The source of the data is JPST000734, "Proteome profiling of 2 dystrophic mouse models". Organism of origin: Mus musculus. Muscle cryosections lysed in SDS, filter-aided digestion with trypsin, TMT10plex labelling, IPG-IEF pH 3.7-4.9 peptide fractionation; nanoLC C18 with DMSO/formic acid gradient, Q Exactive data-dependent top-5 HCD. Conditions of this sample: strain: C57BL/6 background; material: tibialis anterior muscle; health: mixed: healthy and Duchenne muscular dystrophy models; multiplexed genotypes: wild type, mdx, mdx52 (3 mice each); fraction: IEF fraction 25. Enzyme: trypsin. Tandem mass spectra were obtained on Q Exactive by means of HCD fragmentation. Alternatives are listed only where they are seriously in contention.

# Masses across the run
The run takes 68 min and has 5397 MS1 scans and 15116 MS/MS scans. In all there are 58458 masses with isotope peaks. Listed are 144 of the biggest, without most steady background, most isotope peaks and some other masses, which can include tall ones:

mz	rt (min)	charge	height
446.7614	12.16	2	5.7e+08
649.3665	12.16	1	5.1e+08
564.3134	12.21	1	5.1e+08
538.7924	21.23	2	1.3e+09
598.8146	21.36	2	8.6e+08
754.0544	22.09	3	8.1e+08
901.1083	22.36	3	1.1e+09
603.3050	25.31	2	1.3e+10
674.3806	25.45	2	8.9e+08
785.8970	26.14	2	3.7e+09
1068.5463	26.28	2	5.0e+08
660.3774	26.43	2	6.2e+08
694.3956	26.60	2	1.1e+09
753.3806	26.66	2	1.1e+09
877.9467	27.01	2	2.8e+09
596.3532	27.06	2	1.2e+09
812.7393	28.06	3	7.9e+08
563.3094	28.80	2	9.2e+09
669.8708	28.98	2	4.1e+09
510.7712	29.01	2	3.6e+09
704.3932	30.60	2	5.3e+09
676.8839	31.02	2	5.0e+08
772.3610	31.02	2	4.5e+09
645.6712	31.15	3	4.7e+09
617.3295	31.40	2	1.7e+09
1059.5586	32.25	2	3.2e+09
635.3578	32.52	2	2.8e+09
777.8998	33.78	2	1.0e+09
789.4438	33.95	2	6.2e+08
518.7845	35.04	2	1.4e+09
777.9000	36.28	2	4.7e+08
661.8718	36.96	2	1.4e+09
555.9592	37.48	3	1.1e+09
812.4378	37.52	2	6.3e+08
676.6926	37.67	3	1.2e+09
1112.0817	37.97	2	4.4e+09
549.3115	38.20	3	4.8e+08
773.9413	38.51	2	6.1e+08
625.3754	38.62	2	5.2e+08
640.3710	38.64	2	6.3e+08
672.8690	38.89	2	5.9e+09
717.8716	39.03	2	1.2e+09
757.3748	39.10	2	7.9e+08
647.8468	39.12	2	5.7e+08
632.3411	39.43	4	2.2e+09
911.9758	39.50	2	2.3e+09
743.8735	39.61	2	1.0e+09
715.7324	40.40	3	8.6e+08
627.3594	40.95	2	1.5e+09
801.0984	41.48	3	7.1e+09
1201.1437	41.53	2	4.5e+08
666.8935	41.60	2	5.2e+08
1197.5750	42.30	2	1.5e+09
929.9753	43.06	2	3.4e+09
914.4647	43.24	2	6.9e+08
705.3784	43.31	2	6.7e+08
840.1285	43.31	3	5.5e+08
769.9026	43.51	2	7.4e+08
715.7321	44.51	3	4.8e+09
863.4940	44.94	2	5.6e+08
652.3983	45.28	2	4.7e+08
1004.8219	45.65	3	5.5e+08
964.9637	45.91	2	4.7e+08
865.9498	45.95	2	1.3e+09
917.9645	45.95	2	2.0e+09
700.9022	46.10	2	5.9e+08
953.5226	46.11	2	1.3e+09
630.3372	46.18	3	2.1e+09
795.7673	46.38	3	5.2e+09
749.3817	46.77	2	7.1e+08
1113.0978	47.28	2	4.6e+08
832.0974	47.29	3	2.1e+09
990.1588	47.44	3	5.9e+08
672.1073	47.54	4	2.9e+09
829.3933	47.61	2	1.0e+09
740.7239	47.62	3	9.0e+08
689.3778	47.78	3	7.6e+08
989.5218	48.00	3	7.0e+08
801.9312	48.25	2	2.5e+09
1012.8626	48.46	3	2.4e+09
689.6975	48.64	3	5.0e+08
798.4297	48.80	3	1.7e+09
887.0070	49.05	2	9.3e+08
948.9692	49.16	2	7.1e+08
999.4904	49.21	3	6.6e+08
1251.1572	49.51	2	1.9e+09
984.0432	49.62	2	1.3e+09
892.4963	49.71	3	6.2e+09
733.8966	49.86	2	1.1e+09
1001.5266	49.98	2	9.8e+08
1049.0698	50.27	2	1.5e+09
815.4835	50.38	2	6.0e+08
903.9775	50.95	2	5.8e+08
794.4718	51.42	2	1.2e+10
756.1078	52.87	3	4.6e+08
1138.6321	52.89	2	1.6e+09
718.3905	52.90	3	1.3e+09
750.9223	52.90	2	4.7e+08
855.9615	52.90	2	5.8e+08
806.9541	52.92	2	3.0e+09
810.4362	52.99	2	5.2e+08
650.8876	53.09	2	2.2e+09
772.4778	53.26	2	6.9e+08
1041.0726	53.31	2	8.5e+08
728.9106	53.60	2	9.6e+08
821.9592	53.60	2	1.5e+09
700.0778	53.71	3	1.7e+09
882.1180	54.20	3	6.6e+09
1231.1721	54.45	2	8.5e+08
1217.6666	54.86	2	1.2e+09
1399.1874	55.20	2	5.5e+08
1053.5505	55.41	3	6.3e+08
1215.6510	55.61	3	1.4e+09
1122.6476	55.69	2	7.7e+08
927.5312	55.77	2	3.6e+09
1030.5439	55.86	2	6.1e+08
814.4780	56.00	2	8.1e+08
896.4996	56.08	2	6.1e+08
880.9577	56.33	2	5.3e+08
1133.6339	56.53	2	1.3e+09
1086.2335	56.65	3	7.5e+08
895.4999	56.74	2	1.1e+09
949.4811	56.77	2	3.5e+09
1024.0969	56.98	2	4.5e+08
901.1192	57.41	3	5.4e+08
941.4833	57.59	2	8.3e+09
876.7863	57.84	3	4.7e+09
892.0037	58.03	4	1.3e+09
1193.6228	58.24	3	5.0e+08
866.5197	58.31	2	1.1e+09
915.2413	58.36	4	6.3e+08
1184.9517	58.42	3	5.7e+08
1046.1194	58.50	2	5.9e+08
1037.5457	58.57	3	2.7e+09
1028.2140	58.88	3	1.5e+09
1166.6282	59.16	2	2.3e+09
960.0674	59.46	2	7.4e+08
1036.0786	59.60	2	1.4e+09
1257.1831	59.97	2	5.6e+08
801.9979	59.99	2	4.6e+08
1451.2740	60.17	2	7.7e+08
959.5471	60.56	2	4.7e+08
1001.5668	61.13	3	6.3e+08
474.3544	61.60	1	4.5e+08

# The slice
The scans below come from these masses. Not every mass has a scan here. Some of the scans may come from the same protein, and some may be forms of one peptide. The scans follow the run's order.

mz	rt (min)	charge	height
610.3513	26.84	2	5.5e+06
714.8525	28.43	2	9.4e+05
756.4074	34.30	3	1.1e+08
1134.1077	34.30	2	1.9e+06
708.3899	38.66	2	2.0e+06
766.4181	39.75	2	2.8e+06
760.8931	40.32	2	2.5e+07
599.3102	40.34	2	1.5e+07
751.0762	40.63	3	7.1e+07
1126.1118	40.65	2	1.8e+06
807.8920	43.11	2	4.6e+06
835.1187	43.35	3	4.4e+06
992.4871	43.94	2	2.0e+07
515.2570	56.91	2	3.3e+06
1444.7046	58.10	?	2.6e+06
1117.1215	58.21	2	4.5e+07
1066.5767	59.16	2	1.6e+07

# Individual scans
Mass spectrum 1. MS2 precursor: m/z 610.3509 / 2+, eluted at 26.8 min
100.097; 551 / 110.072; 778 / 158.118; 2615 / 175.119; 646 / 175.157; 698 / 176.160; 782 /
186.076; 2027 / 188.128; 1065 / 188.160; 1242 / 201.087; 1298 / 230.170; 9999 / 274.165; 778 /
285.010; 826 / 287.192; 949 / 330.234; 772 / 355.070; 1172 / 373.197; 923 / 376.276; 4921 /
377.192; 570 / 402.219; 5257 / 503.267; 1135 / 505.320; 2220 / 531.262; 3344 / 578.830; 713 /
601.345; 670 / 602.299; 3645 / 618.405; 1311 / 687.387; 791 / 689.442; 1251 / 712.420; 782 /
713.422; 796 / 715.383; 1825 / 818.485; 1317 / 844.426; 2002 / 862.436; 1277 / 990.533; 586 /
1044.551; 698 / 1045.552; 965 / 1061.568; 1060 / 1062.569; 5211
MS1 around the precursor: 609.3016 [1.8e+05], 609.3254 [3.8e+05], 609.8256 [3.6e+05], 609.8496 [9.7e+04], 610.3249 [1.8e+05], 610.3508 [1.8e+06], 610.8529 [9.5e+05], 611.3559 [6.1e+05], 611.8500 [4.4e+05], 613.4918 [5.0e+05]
Best candidate: (tmt)-GDEAIEK(tmt) (85%); or (tmt)-GDEALEK(tmt) (15%)
Leucine and isoleucine cannot be told apart here.
Source protein: Actin-related protein 3 (Actr3, Q99JY9) (or a close relative)
Annotated peaks for the first candidate:
mz,ion
230.170,tag ion
402.219,b2
376.276,y1
602.299,b4
531.262,b3
505.320,y2
844.426,b6
715.383,b5
818.485,y5
618.405,y3
201.087,int EA
689.442,y4
503.267,a3
287.192,b1
687.387,a5
601.345,precursor-H2O++

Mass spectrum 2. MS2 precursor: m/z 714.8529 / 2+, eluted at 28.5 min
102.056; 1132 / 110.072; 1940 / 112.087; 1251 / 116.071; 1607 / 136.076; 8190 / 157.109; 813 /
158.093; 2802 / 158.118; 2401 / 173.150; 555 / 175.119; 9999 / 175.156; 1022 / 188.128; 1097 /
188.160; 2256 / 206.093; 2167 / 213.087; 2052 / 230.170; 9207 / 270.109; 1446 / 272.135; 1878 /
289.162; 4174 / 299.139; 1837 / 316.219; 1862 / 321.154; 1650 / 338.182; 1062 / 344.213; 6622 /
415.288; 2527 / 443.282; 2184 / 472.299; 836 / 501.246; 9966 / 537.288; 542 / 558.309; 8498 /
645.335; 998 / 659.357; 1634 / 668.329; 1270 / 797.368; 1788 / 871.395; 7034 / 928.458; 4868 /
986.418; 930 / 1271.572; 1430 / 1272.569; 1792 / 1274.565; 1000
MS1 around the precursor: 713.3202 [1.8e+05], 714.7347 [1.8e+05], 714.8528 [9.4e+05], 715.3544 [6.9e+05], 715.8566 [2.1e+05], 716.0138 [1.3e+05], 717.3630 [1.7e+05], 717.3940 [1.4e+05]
Best candidate: (tmt)-NVDTGPDYYR (99%)
Source protein: Dual specificity phosphatase 29 (Dusp29, Q8BK84)
Annotated peaks:
mz,ion
175.119,y1
501.246,y3
230.170,tag ion
558.309,b3
136.076,imm. Y
871.395,y7
344.213,b1
928.458,b7
158.093,y1-NH3
415.288,a2
443.282,b2
213.087,int PD
316.219,a1
321.154,y2-NH3
659.357,b4
270.109,int GPD
112.087,imm. R-NH3
338.182,y2
986.418,y8
157.109,y1-H2O

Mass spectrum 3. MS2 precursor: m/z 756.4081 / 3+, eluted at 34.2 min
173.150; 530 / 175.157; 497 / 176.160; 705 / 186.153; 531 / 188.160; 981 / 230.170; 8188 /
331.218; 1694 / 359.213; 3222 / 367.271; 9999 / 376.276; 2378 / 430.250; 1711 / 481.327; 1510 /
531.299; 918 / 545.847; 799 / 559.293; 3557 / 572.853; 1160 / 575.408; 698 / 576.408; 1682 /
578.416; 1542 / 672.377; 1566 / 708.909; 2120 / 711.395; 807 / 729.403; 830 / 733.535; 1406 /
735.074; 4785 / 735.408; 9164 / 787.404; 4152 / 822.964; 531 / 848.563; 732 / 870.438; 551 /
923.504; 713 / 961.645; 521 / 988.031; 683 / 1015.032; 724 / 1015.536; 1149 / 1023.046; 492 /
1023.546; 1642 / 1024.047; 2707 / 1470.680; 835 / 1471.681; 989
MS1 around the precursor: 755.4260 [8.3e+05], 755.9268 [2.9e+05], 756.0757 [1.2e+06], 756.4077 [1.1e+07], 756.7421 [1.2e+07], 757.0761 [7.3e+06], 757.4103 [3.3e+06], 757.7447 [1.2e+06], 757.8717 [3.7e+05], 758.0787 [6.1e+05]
Best candidate: (tmt)-EAELDM(ox)NEELDK(tmt)K(tmt) (99%)
Source protein: Platelet-activating factor acetylhydrolase IB subunit beta (Pafah1b1, P63005)
Annotated peaks:
mz,ion
367.271,y2++
735.408,precursor-CH4SO+++ isotope
230.170,tag ion
735.074,precursor-CH4SO+++
787.404,b5
559.293,b3
359.213,b1
376.276,y1
430.250,b2
331.218,a1
672.377,b4
481.327,y4++
733.535,y2
1471.681,b11-CH4SO isotope
531.299,a3
1470.680,b11-CH4SO
545.847,y5++
848.563,y3
870.438,b6-CH4SO
961.645,y4

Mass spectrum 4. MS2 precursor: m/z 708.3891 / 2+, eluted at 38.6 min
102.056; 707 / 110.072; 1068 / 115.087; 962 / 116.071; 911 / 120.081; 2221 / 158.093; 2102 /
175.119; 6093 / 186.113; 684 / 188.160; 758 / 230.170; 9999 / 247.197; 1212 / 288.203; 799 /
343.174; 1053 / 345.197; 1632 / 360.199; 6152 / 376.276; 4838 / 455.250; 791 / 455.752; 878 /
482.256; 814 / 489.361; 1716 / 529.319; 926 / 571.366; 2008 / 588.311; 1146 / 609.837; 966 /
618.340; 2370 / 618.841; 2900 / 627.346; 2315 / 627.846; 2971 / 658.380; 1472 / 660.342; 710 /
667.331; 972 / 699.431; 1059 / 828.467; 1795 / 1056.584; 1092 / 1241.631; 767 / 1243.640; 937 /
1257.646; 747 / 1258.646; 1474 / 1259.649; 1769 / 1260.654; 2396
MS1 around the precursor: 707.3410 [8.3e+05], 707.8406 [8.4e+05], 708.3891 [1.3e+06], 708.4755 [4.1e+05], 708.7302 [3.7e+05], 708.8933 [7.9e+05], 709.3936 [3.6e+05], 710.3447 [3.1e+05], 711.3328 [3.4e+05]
Best candidate: (tmt)-LK(succ)QEIDNAR (90%)
Source protein: Homer protein homolog 1 (Homer1, Q9Z2Y3)
Annotated peaks:
mz,ion
230.170,tag ion
360.199,y3
175.119,y1
158.093,y1-NH3
571.366,b2
828.467,b4
588.311,y5
1056.584,b6
699.431,b3
343.174,y3-NH3
102.056,imm. E

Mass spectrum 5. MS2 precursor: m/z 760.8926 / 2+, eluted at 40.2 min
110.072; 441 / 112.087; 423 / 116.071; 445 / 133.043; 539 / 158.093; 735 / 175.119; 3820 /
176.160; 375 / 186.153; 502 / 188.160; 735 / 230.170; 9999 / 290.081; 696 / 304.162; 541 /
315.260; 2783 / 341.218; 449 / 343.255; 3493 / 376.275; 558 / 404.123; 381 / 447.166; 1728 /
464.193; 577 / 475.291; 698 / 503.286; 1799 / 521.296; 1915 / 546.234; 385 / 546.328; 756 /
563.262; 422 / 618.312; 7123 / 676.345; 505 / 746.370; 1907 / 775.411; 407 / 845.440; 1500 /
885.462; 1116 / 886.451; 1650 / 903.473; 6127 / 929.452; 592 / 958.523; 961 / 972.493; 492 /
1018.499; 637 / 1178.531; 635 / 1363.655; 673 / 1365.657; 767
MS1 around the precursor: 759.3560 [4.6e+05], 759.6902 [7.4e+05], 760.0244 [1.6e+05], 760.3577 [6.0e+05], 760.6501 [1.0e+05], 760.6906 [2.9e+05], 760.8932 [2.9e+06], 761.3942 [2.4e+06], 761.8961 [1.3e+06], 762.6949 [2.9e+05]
Best candidate: (tmt)-IC(cam)N(deam)QVLVC(cam)ER (99%)
Source protein: Succinate--CoA ligase [ADP-forming] subunit beta, mitochondrial (Sucla2, Q9Z2I9)
Annotated peaks:
mz,ion
230.170,tag ion
618.312,b3
903.473,y7
175.119,y1
343.255,b1
315.260,a1
746.370,b4
503.286,b2
447.166,y3-NH3
886.451,y7-NH3
845.440,b5
885.462,y7-H2O
958.523,b6
158.093,y1-NH3
475.291,a2
290.081,int C(cam)E
1018.499,y8
1178.531,y9
464.193,y3
304.162,y2
133.043,imm. C(cam)
676.345,y5
341.218,int QVL
112.087,imm. R-NH3
563.262,y4
775.411,y6
546.234,y4-NH3
404.123,int C(cam)N(deam)Q

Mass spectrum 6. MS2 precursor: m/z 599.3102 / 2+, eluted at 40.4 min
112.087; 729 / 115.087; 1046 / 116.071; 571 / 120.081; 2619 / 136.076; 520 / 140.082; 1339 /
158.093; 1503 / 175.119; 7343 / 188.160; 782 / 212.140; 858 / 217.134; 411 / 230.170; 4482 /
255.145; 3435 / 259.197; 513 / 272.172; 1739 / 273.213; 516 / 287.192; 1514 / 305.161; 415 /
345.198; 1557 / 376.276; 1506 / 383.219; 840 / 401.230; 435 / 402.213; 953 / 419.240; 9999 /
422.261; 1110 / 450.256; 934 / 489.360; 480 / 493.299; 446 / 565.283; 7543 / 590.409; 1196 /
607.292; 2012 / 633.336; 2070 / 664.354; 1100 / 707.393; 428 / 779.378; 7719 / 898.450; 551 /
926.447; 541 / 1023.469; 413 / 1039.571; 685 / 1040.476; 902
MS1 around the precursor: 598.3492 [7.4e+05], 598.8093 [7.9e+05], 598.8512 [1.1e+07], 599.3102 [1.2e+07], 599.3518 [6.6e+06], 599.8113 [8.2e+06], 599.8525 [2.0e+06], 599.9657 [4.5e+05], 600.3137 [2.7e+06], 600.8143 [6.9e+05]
Best candidate: (tmt)-GYDVDFPR (99%)
Source protein: Glutamine--fructose-6-phosphate aminotransferase [isomerizing] 2 (Gfpt2, Q9Z2Z9) (or a close relative)
Annotated peaks:
mz,ion
419.240,y3
779.378,b5
565.283,b3
175.119,y1
230.170,tag ion
255.145,y2-NH3
120.081,imm. F
633.336,y5
272.172,y2
287.192,b1
158.093,y1-NH3
422.261,a2
664.354,b4
402.213,y3-NH3
450.256,b2
112.087,imm. R-NH3
898.450,a6
926.447,b6
136.076,imm. Y
259.197,a1
401.230,y3-H2O

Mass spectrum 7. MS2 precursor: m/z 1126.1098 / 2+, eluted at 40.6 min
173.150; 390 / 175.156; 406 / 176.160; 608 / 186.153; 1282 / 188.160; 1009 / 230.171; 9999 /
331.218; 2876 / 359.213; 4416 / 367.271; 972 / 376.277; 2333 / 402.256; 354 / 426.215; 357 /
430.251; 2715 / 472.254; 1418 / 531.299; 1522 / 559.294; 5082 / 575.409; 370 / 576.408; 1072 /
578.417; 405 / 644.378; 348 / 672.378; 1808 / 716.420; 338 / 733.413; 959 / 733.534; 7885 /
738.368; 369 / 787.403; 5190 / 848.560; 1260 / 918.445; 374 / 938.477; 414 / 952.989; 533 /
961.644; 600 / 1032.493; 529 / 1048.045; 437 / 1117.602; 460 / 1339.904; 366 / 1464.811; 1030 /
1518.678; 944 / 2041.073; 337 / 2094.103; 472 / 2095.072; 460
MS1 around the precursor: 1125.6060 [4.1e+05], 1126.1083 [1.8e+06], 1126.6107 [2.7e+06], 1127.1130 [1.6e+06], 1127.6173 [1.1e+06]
Against scan 3, this peptide measures about 16.00 Da lighter. Recurring here: that scan's b2, b3, b4, b5, y1, y2, y3 and y4.
Best candidate: (tmt)-EAELDMNEELDK(tmt)K(tmt) (99%)
Source protein: Platelet-activating factor acetylhydrolase IB subunit beta (Pafah1b1, P63005)
Annotated peaks:
mz,ion
230.171,tag ion
733.534,y2
787.403,b5
559.294,b3
359.213,b1
331.218,a1
430.251,b2
376.277,y1
672.378,b4
531.299,a3
848.560,y3
1464.811,y8
1518.678,b11
961.644,y4
1032.493,b7
1117.602,precursor-NH3++
938.477,b12++
918.445,b6
402.256,a2
644.378,a4

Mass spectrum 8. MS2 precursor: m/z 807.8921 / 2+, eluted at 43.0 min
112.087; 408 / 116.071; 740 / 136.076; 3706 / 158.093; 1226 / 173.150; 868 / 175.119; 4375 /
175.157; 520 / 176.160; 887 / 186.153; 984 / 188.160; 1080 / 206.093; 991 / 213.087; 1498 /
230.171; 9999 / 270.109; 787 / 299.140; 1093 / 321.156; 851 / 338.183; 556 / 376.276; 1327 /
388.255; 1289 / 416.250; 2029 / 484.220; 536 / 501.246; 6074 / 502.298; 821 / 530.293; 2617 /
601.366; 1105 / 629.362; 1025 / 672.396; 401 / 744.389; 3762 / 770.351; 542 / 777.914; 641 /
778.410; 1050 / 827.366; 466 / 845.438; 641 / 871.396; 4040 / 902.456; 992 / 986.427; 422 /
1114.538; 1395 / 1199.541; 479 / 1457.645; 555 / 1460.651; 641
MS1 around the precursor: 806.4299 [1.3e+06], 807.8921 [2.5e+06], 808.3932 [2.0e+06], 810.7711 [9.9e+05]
Relative to scan 2, the neutral mass is about 186.08 Da heavier. The peaks in common include scan 2's y1, y2, y3, y7 and y8. Moved by the same mass: that scan's b1 to 530.293 (b2 here), b2 to 629.362 (b3 here), b3 to 744.389 (b4 here), b4 to 845.438 (b5 here), b7 to 1114.538 (b8 here).
Best candidate: (tmt)-WNVDTGPDYYR (99%)
Source protein: Dual specificity phosphatase 29 (Dusp29, Q8BK84)
Annotated peaks:
mz,ion
230.171,tag ion
501.246,y3
175.119,y1
871.396,y7
744.389,b4
136.076,imm. Y
530.293,b2
416.250,b1
213.087,int PD
1114.538,b8
388.255,a1
158.093,y1-NH3
601.366,a3
629.362,b3
902.456,b6
321.156,y2-NH3
502.298,a2
270.109,int GPD
845.438,b5
338.183,y2
770.351,y6
484.220,y3-NH3
1199.541,y10
986.427,y8
112.087,imm. R-NH3

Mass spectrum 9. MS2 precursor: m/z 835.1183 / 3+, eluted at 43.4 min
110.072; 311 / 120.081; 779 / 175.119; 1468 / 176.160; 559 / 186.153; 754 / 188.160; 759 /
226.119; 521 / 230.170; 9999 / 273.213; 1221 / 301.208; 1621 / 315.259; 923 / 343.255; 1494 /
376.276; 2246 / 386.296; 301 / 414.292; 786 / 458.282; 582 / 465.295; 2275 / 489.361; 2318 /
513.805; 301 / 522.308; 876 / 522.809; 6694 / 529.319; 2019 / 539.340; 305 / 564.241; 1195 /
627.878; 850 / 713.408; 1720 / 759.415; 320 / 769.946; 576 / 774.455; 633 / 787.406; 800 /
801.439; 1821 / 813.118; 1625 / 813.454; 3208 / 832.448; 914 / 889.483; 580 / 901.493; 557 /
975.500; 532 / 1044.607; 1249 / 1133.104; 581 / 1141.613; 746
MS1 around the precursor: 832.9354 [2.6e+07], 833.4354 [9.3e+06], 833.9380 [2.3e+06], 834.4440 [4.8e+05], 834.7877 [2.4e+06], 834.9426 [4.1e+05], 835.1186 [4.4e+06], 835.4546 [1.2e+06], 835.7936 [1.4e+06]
Best candidate: (tmt)-ALDEELYK(tmt)QDSM(ox)DLK(tmt) isolated at M+2 (98%)
Source protein: Glutamine--fructose-6-phosphate aminotransferase [isomerizing] 2 (Gfpt2, Q9Z2Z9)
Annotated peaks:
mz,ion
230.170,tag ion
813.454,precursor-CH4SO+++ isotope
489.361,y2
376.276,y1
529.319,b3
801.439,y9++
813.118,precursor-CH4SO+++
301.208,b1
273.213,a1
832.448,b10++
787.406,b5
414.292,b2
774.455,y5-CH4SO
889.483,y6-CH4SO
386.296,a2

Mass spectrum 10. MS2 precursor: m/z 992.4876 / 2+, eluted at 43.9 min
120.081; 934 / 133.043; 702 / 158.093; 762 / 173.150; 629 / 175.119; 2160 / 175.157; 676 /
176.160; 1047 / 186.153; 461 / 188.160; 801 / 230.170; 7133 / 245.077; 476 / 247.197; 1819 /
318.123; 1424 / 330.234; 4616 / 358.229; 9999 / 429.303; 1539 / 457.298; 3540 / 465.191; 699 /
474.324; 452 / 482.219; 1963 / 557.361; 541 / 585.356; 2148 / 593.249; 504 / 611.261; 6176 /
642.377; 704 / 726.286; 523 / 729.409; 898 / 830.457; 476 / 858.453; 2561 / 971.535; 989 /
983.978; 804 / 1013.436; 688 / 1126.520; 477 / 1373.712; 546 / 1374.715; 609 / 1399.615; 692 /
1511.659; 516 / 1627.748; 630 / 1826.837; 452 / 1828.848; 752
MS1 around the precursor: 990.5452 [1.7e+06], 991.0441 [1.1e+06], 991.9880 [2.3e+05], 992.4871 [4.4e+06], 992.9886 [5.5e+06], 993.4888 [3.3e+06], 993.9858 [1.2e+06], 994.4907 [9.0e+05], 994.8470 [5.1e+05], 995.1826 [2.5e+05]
Best candidate: (tmt)-QVQGSEISSIDEFC(cam)R (99%)
Source protein: Vacuolar protein sorting-associated protein 28 homolog (Vps28, Q9D1C8)
Annotated peaks:
mz,ion
358.229,b1
230.170,tag ion
611.261,y4
330.234,a1
457.298,b2
858.453,b6
175.119,y1
585.356,b3
482.219,y3
429.303,a2
318.123,y2-NH3
971.535,b7
120.081,imm. F
729.409,b5
983.978,precursor-NH3++
158.093,y1-NH3
642.377,b4
133.043,imm. C(cam)
465.191,y3-NH3
1399.615,y12
1013.436,y8
1374.715,b11 isotope
1373.712,b11
557.361,a3
726.286,y5
593.249,y4-H2O
1126.520,y9
245.077,int DE
830.457,a6

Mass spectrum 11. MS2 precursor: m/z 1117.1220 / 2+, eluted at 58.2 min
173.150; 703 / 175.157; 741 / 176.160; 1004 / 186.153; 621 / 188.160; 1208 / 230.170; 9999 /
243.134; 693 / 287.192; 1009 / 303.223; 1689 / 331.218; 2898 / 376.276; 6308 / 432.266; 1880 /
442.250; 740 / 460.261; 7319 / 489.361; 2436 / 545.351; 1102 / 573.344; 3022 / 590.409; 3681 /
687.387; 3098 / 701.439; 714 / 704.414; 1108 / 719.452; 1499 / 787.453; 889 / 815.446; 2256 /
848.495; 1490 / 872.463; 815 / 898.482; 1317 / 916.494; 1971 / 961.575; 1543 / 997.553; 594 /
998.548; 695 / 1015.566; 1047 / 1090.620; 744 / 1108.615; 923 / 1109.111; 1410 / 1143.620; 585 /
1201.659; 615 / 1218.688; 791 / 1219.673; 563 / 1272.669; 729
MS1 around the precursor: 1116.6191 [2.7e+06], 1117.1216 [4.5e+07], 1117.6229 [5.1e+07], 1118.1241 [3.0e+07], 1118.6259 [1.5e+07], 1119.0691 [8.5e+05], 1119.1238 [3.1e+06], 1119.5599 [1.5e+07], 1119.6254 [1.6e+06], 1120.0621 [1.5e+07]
Best candidate: (tmt)-TELNQTVQELEETLK(tmt) (99%)
Source protein: Homer protein homolog 1 (Homer1, Q9Z2Y3)
Annotated peaks:
mz,ion
230.170,tag ion
460.261,b2
376.276,y1
590.409,y3
687.387,b4
573.344,b3
331.218,b1
489.361,y2
815.446,b5
916.494,b6
432.266,a2
303.223,a1
961.575,y6
719.452,y4
848.495,y5
1109.111,precursor-NH3++ isotope
898.482,b6-H2O
545.351,a3
1015.566,b7
1108.615,precursor-NH3++
787.453,a5
1218.688,y8
1090.620,y7
442.250,b2-H2O
1272.669,b9
701.439,y4-H2O
998.548,b7-H2O isotope
243.134,int EL
1201.659,y8-NH3
997.553,b7-H2O
1143.620,b8

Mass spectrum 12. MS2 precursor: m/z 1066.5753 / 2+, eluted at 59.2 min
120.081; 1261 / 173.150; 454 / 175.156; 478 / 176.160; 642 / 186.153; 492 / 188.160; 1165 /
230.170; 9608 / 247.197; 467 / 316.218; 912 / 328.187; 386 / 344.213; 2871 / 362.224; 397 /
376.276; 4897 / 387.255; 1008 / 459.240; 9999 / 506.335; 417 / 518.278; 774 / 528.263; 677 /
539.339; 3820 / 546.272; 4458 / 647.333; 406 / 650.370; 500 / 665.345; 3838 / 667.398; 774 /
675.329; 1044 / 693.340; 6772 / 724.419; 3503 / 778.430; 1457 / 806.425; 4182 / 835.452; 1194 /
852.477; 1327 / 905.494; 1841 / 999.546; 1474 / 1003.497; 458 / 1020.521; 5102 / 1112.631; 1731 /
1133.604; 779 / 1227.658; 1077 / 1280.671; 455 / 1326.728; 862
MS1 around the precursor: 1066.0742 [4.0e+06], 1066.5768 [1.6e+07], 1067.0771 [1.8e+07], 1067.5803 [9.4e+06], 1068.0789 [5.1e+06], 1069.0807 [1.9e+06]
Best candidate: (tmt)-NDSFIVDLFQGQYK(tmt) (99%)
Source protein: Ubiquitin carboxyl-terminal hydrolase 19 (Usp19, Q3UJD6)
Annotated peaks:
mz,ion
459.240,b2
230.170,tag ion
693.340,b4
1020.521,b7
376.276,y1
546.272,b3
806.425,b5
665.345,a4
539.339,y2
724.419,y4
344.213,b1
905.494,b6
1112.631,y7
999.546,y6
778.430,a5
852.477,y5
120.081,imm. F
835.452,y5-NH3
1227.658,y8
675.329,b4-H2O
316.218,a1
1326.728,y9
1133.604,b8
518.278,a3
667.398,y3
528.263,b3-H2O
650.370,y3-NH3
1003.497,b7-NH3
1280.671,b9
328.187,int IVD

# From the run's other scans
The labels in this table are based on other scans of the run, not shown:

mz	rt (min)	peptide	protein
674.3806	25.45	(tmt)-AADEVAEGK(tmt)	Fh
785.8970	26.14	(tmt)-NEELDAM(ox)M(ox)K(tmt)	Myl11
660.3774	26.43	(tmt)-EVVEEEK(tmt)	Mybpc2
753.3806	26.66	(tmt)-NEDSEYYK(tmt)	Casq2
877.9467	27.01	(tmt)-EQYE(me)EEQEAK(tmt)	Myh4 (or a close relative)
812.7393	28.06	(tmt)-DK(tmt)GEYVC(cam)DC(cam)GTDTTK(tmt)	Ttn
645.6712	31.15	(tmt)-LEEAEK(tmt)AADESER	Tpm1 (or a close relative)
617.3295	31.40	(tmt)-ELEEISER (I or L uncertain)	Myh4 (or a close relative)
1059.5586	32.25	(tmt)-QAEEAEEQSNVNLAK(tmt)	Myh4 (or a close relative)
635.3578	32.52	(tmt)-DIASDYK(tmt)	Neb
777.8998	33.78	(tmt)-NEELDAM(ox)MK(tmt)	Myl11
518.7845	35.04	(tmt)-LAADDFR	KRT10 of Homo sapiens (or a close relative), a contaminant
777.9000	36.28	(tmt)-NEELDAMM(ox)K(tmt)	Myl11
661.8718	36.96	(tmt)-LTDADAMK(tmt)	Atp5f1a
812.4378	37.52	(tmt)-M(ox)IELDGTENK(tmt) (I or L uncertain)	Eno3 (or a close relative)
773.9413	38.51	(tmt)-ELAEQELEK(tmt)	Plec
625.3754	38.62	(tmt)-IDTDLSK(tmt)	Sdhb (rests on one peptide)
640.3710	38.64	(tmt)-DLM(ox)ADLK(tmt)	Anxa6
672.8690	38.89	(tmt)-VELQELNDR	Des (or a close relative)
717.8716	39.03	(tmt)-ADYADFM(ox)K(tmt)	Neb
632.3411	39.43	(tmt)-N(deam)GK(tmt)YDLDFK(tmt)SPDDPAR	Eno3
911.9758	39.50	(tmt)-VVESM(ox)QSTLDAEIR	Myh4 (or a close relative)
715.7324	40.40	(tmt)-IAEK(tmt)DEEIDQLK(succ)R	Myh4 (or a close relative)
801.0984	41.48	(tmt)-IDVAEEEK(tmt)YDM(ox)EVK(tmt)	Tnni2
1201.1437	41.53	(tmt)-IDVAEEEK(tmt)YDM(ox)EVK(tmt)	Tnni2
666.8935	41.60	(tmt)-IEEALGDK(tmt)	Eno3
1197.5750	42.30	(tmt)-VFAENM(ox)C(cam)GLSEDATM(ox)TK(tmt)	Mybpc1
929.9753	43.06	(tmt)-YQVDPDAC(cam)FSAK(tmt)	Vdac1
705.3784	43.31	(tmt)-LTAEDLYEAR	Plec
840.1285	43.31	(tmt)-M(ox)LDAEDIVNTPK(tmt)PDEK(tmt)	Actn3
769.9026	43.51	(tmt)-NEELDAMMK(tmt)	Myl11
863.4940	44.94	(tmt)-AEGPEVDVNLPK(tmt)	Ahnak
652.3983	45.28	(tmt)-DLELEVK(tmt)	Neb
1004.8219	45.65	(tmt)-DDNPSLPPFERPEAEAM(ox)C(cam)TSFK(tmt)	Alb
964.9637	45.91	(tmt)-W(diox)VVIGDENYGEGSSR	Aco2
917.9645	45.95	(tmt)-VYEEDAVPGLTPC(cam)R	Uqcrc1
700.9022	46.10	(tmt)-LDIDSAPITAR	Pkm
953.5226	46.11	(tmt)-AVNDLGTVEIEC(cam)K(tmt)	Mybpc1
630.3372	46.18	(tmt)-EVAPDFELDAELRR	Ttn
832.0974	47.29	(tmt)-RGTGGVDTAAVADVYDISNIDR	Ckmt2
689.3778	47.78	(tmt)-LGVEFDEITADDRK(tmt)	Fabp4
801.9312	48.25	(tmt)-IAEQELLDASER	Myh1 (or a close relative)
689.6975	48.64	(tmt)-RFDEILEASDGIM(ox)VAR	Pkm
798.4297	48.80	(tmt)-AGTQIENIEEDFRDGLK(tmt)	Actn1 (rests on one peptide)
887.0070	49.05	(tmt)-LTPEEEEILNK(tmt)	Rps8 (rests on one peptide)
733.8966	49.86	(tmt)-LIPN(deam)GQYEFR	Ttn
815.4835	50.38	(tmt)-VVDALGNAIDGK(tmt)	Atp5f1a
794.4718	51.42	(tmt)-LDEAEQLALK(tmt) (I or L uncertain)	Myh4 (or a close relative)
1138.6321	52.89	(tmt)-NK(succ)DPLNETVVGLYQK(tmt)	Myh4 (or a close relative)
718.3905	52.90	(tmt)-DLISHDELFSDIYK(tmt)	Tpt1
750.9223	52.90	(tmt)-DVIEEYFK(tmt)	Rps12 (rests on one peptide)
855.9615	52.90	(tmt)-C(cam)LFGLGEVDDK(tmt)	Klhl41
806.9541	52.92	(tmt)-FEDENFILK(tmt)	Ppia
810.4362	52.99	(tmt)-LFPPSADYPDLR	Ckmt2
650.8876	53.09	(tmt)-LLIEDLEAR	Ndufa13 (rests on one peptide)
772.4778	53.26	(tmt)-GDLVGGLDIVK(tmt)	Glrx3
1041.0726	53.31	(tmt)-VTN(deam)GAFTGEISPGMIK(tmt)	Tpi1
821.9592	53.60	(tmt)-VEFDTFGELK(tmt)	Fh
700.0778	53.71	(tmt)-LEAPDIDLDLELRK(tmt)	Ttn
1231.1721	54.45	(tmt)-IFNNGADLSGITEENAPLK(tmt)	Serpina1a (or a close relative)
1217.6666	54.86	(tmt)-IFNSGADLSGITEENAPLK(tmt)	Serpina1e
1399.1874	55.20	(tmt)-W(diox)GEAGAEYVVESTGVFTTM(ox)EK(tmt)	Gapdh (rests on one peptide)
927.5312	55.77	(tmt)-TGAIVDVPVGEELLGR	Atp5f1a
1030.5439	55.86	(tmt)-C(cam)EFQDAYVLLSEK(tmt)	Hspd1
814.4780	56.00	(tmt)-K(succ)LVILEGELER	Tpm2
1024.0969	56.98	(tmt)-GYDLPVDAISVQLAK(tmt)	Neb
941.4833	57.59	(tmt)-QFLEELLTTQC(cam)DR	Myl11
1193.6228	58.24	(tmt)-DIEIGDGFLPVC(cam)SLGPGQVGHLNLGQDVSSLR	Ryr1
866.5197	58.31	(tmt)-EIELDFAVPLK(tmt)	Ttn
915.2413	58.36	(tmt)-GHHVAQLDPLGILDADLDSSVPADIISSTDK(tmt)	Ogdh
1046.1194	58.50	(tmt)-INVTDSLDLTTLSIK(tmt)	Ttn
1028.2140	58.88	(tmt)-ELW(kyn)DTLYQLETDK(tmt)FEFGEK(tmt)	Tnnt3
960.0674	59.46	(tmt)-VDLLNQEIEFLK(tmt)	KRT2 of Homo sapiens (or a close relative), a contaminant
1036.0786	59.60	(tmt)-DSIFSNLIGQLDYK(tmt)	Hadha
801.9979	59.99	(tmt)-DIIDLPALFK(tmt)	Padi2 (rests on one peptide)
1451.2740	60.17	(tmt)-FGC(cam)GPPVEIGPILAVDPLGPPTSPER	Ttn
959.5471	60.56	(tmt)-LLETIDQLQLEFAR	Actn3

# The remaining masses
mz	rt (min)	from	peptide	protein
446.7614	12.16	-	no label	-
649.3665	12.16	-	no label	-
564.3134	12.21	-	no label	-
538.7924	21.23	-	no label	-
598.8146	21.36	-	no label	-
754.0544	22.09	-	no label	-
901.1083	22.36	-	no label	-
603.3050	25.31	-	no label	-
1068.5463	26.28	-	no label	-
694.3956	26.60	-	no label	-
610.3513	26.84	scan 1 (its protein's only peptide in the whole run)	(tmt)-GDEAIEK(tmt)	Actr3 (or a close relative) (rests on one peptide)
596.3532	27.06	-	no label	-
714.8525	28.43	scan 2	(tmt)-NVDTGPDYYR	Dusp29
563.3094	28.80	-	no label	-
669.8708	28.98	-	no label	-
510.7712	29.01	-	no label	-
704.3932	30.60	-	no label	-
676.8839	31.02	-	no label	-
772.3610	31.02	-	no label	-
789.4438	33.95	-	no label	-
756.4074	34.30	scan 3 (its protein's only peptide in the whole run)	(tmt)-EAELDM(ox)NEELDK(tmt)K(tmt)	Pafah1b1 (rests on one peptide)
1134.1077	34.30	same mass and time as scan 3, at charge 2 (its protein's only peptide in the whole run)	(tmt)-EAELDM(ox)NEELDK(tmt)K(tmt)	Pafah1b1 (rests on one peptide)
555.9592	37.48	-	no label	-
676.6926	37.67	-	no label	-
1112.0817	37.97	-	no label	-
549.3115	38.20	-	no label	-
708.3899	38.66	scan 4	(tmt)-LK(succ)QEIDNAR	Homer1
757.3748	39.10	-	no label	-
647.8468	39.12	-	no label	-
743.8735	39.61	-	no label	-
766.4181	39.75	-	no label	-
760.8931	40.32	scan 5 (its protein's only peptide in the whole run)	(tmt)-IC(cam)N(deam)QVLVC(cam)ER	Sucla2 (rests on one peptide)
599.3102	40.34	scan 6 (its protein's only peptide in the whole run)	(tmt)-GYDVDFPR	Gfpt2 (or a close relative) (rests on one peptide)
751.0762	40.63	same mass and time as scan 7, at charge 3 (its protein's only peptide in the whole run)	(tmt)-EAELDMNEELDK(tmt)K(tmt)	Pafah1b1 (rests on one peptide)
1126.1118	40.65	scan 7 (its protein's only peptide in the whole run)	(tmt)-EAELDMNEELDK(tmt)K(tmt)	Pafah1b1 (rests on one peptide)
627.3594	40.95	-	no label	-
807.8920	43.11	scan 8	(tmt)-WNVDTGPDYYR	Dusp29
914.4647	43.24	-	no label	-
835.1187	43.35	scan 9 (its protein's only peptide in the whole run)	(tmt)-ALDEELYK(tmt)QDSM(ox)DLK(tmt) isolated at M+2	Gfpt2 (rests on one peptide)
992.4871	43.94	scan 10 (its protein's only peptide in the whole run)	(tmt)-QVQGSEISSIDEFC(cam)R	Vps28 (rests on one peptide)
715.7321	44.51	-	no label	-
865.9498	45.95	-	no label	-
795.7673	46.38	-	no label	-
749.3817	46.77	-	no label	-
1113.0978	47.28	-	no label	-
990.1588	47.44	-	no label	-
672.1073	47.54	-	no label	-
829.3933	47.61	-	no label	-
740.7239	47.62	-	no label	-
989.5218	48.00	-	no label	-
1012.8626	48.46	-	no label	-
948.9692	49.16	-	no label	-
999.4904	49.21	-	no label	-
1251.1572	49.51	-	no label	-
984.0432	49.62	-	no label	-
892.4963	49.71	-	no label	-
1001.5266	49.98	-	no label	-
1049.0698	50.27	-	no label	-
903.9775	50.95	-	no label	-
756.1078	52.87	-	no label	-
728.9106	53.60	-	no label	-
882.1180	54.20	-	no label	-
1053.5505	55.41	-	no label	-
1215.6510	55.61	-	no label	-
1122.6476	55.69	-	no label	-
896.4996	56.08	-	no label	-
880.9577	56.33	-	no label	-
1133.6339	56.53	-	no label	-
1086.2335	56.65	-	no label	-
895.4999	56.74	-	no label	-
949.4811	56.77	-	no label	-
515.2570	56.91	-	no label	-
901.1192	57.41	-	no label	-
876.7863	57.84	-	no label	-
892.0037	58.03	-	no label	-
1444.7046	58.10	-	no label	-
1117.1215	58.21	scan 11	(tmt)-TELNQTVQELEETLK(tmt)	Homer1
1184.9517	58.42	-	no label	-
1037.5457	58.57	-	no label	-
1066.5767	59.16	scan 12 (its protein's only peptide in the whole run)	(tmt)-NDSFIVDLFQGQYK(tmt)	Usp19 (rests on one peptide)
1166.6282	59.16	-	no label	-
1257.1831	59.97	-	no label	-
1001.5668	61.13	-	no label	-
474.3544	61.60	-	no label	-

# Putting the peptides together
- Scans 2 and 8: 2 peptides of Dual specificity phosphatase 29 (Dusp29, Q8BK84). These scans cover residues 91-101 of its 215 residues.
- Scans 4 and 11: 2 peptides of Homer protein homolog 1 (Homer1, Q9Z2Y3). These scans cover residues 259-273 and 282-290 of its 366 residues.
- Scans 6 and 9: 2 peptides of Glutamine--fructose-6-phosphate aminotransferase [isomerizing] 2 (Gfpt2, Q9Z2Z9). These scans cover residues 65-79 and 666-673 of its 682 residues. 1 of the peptides could also come from a close relative.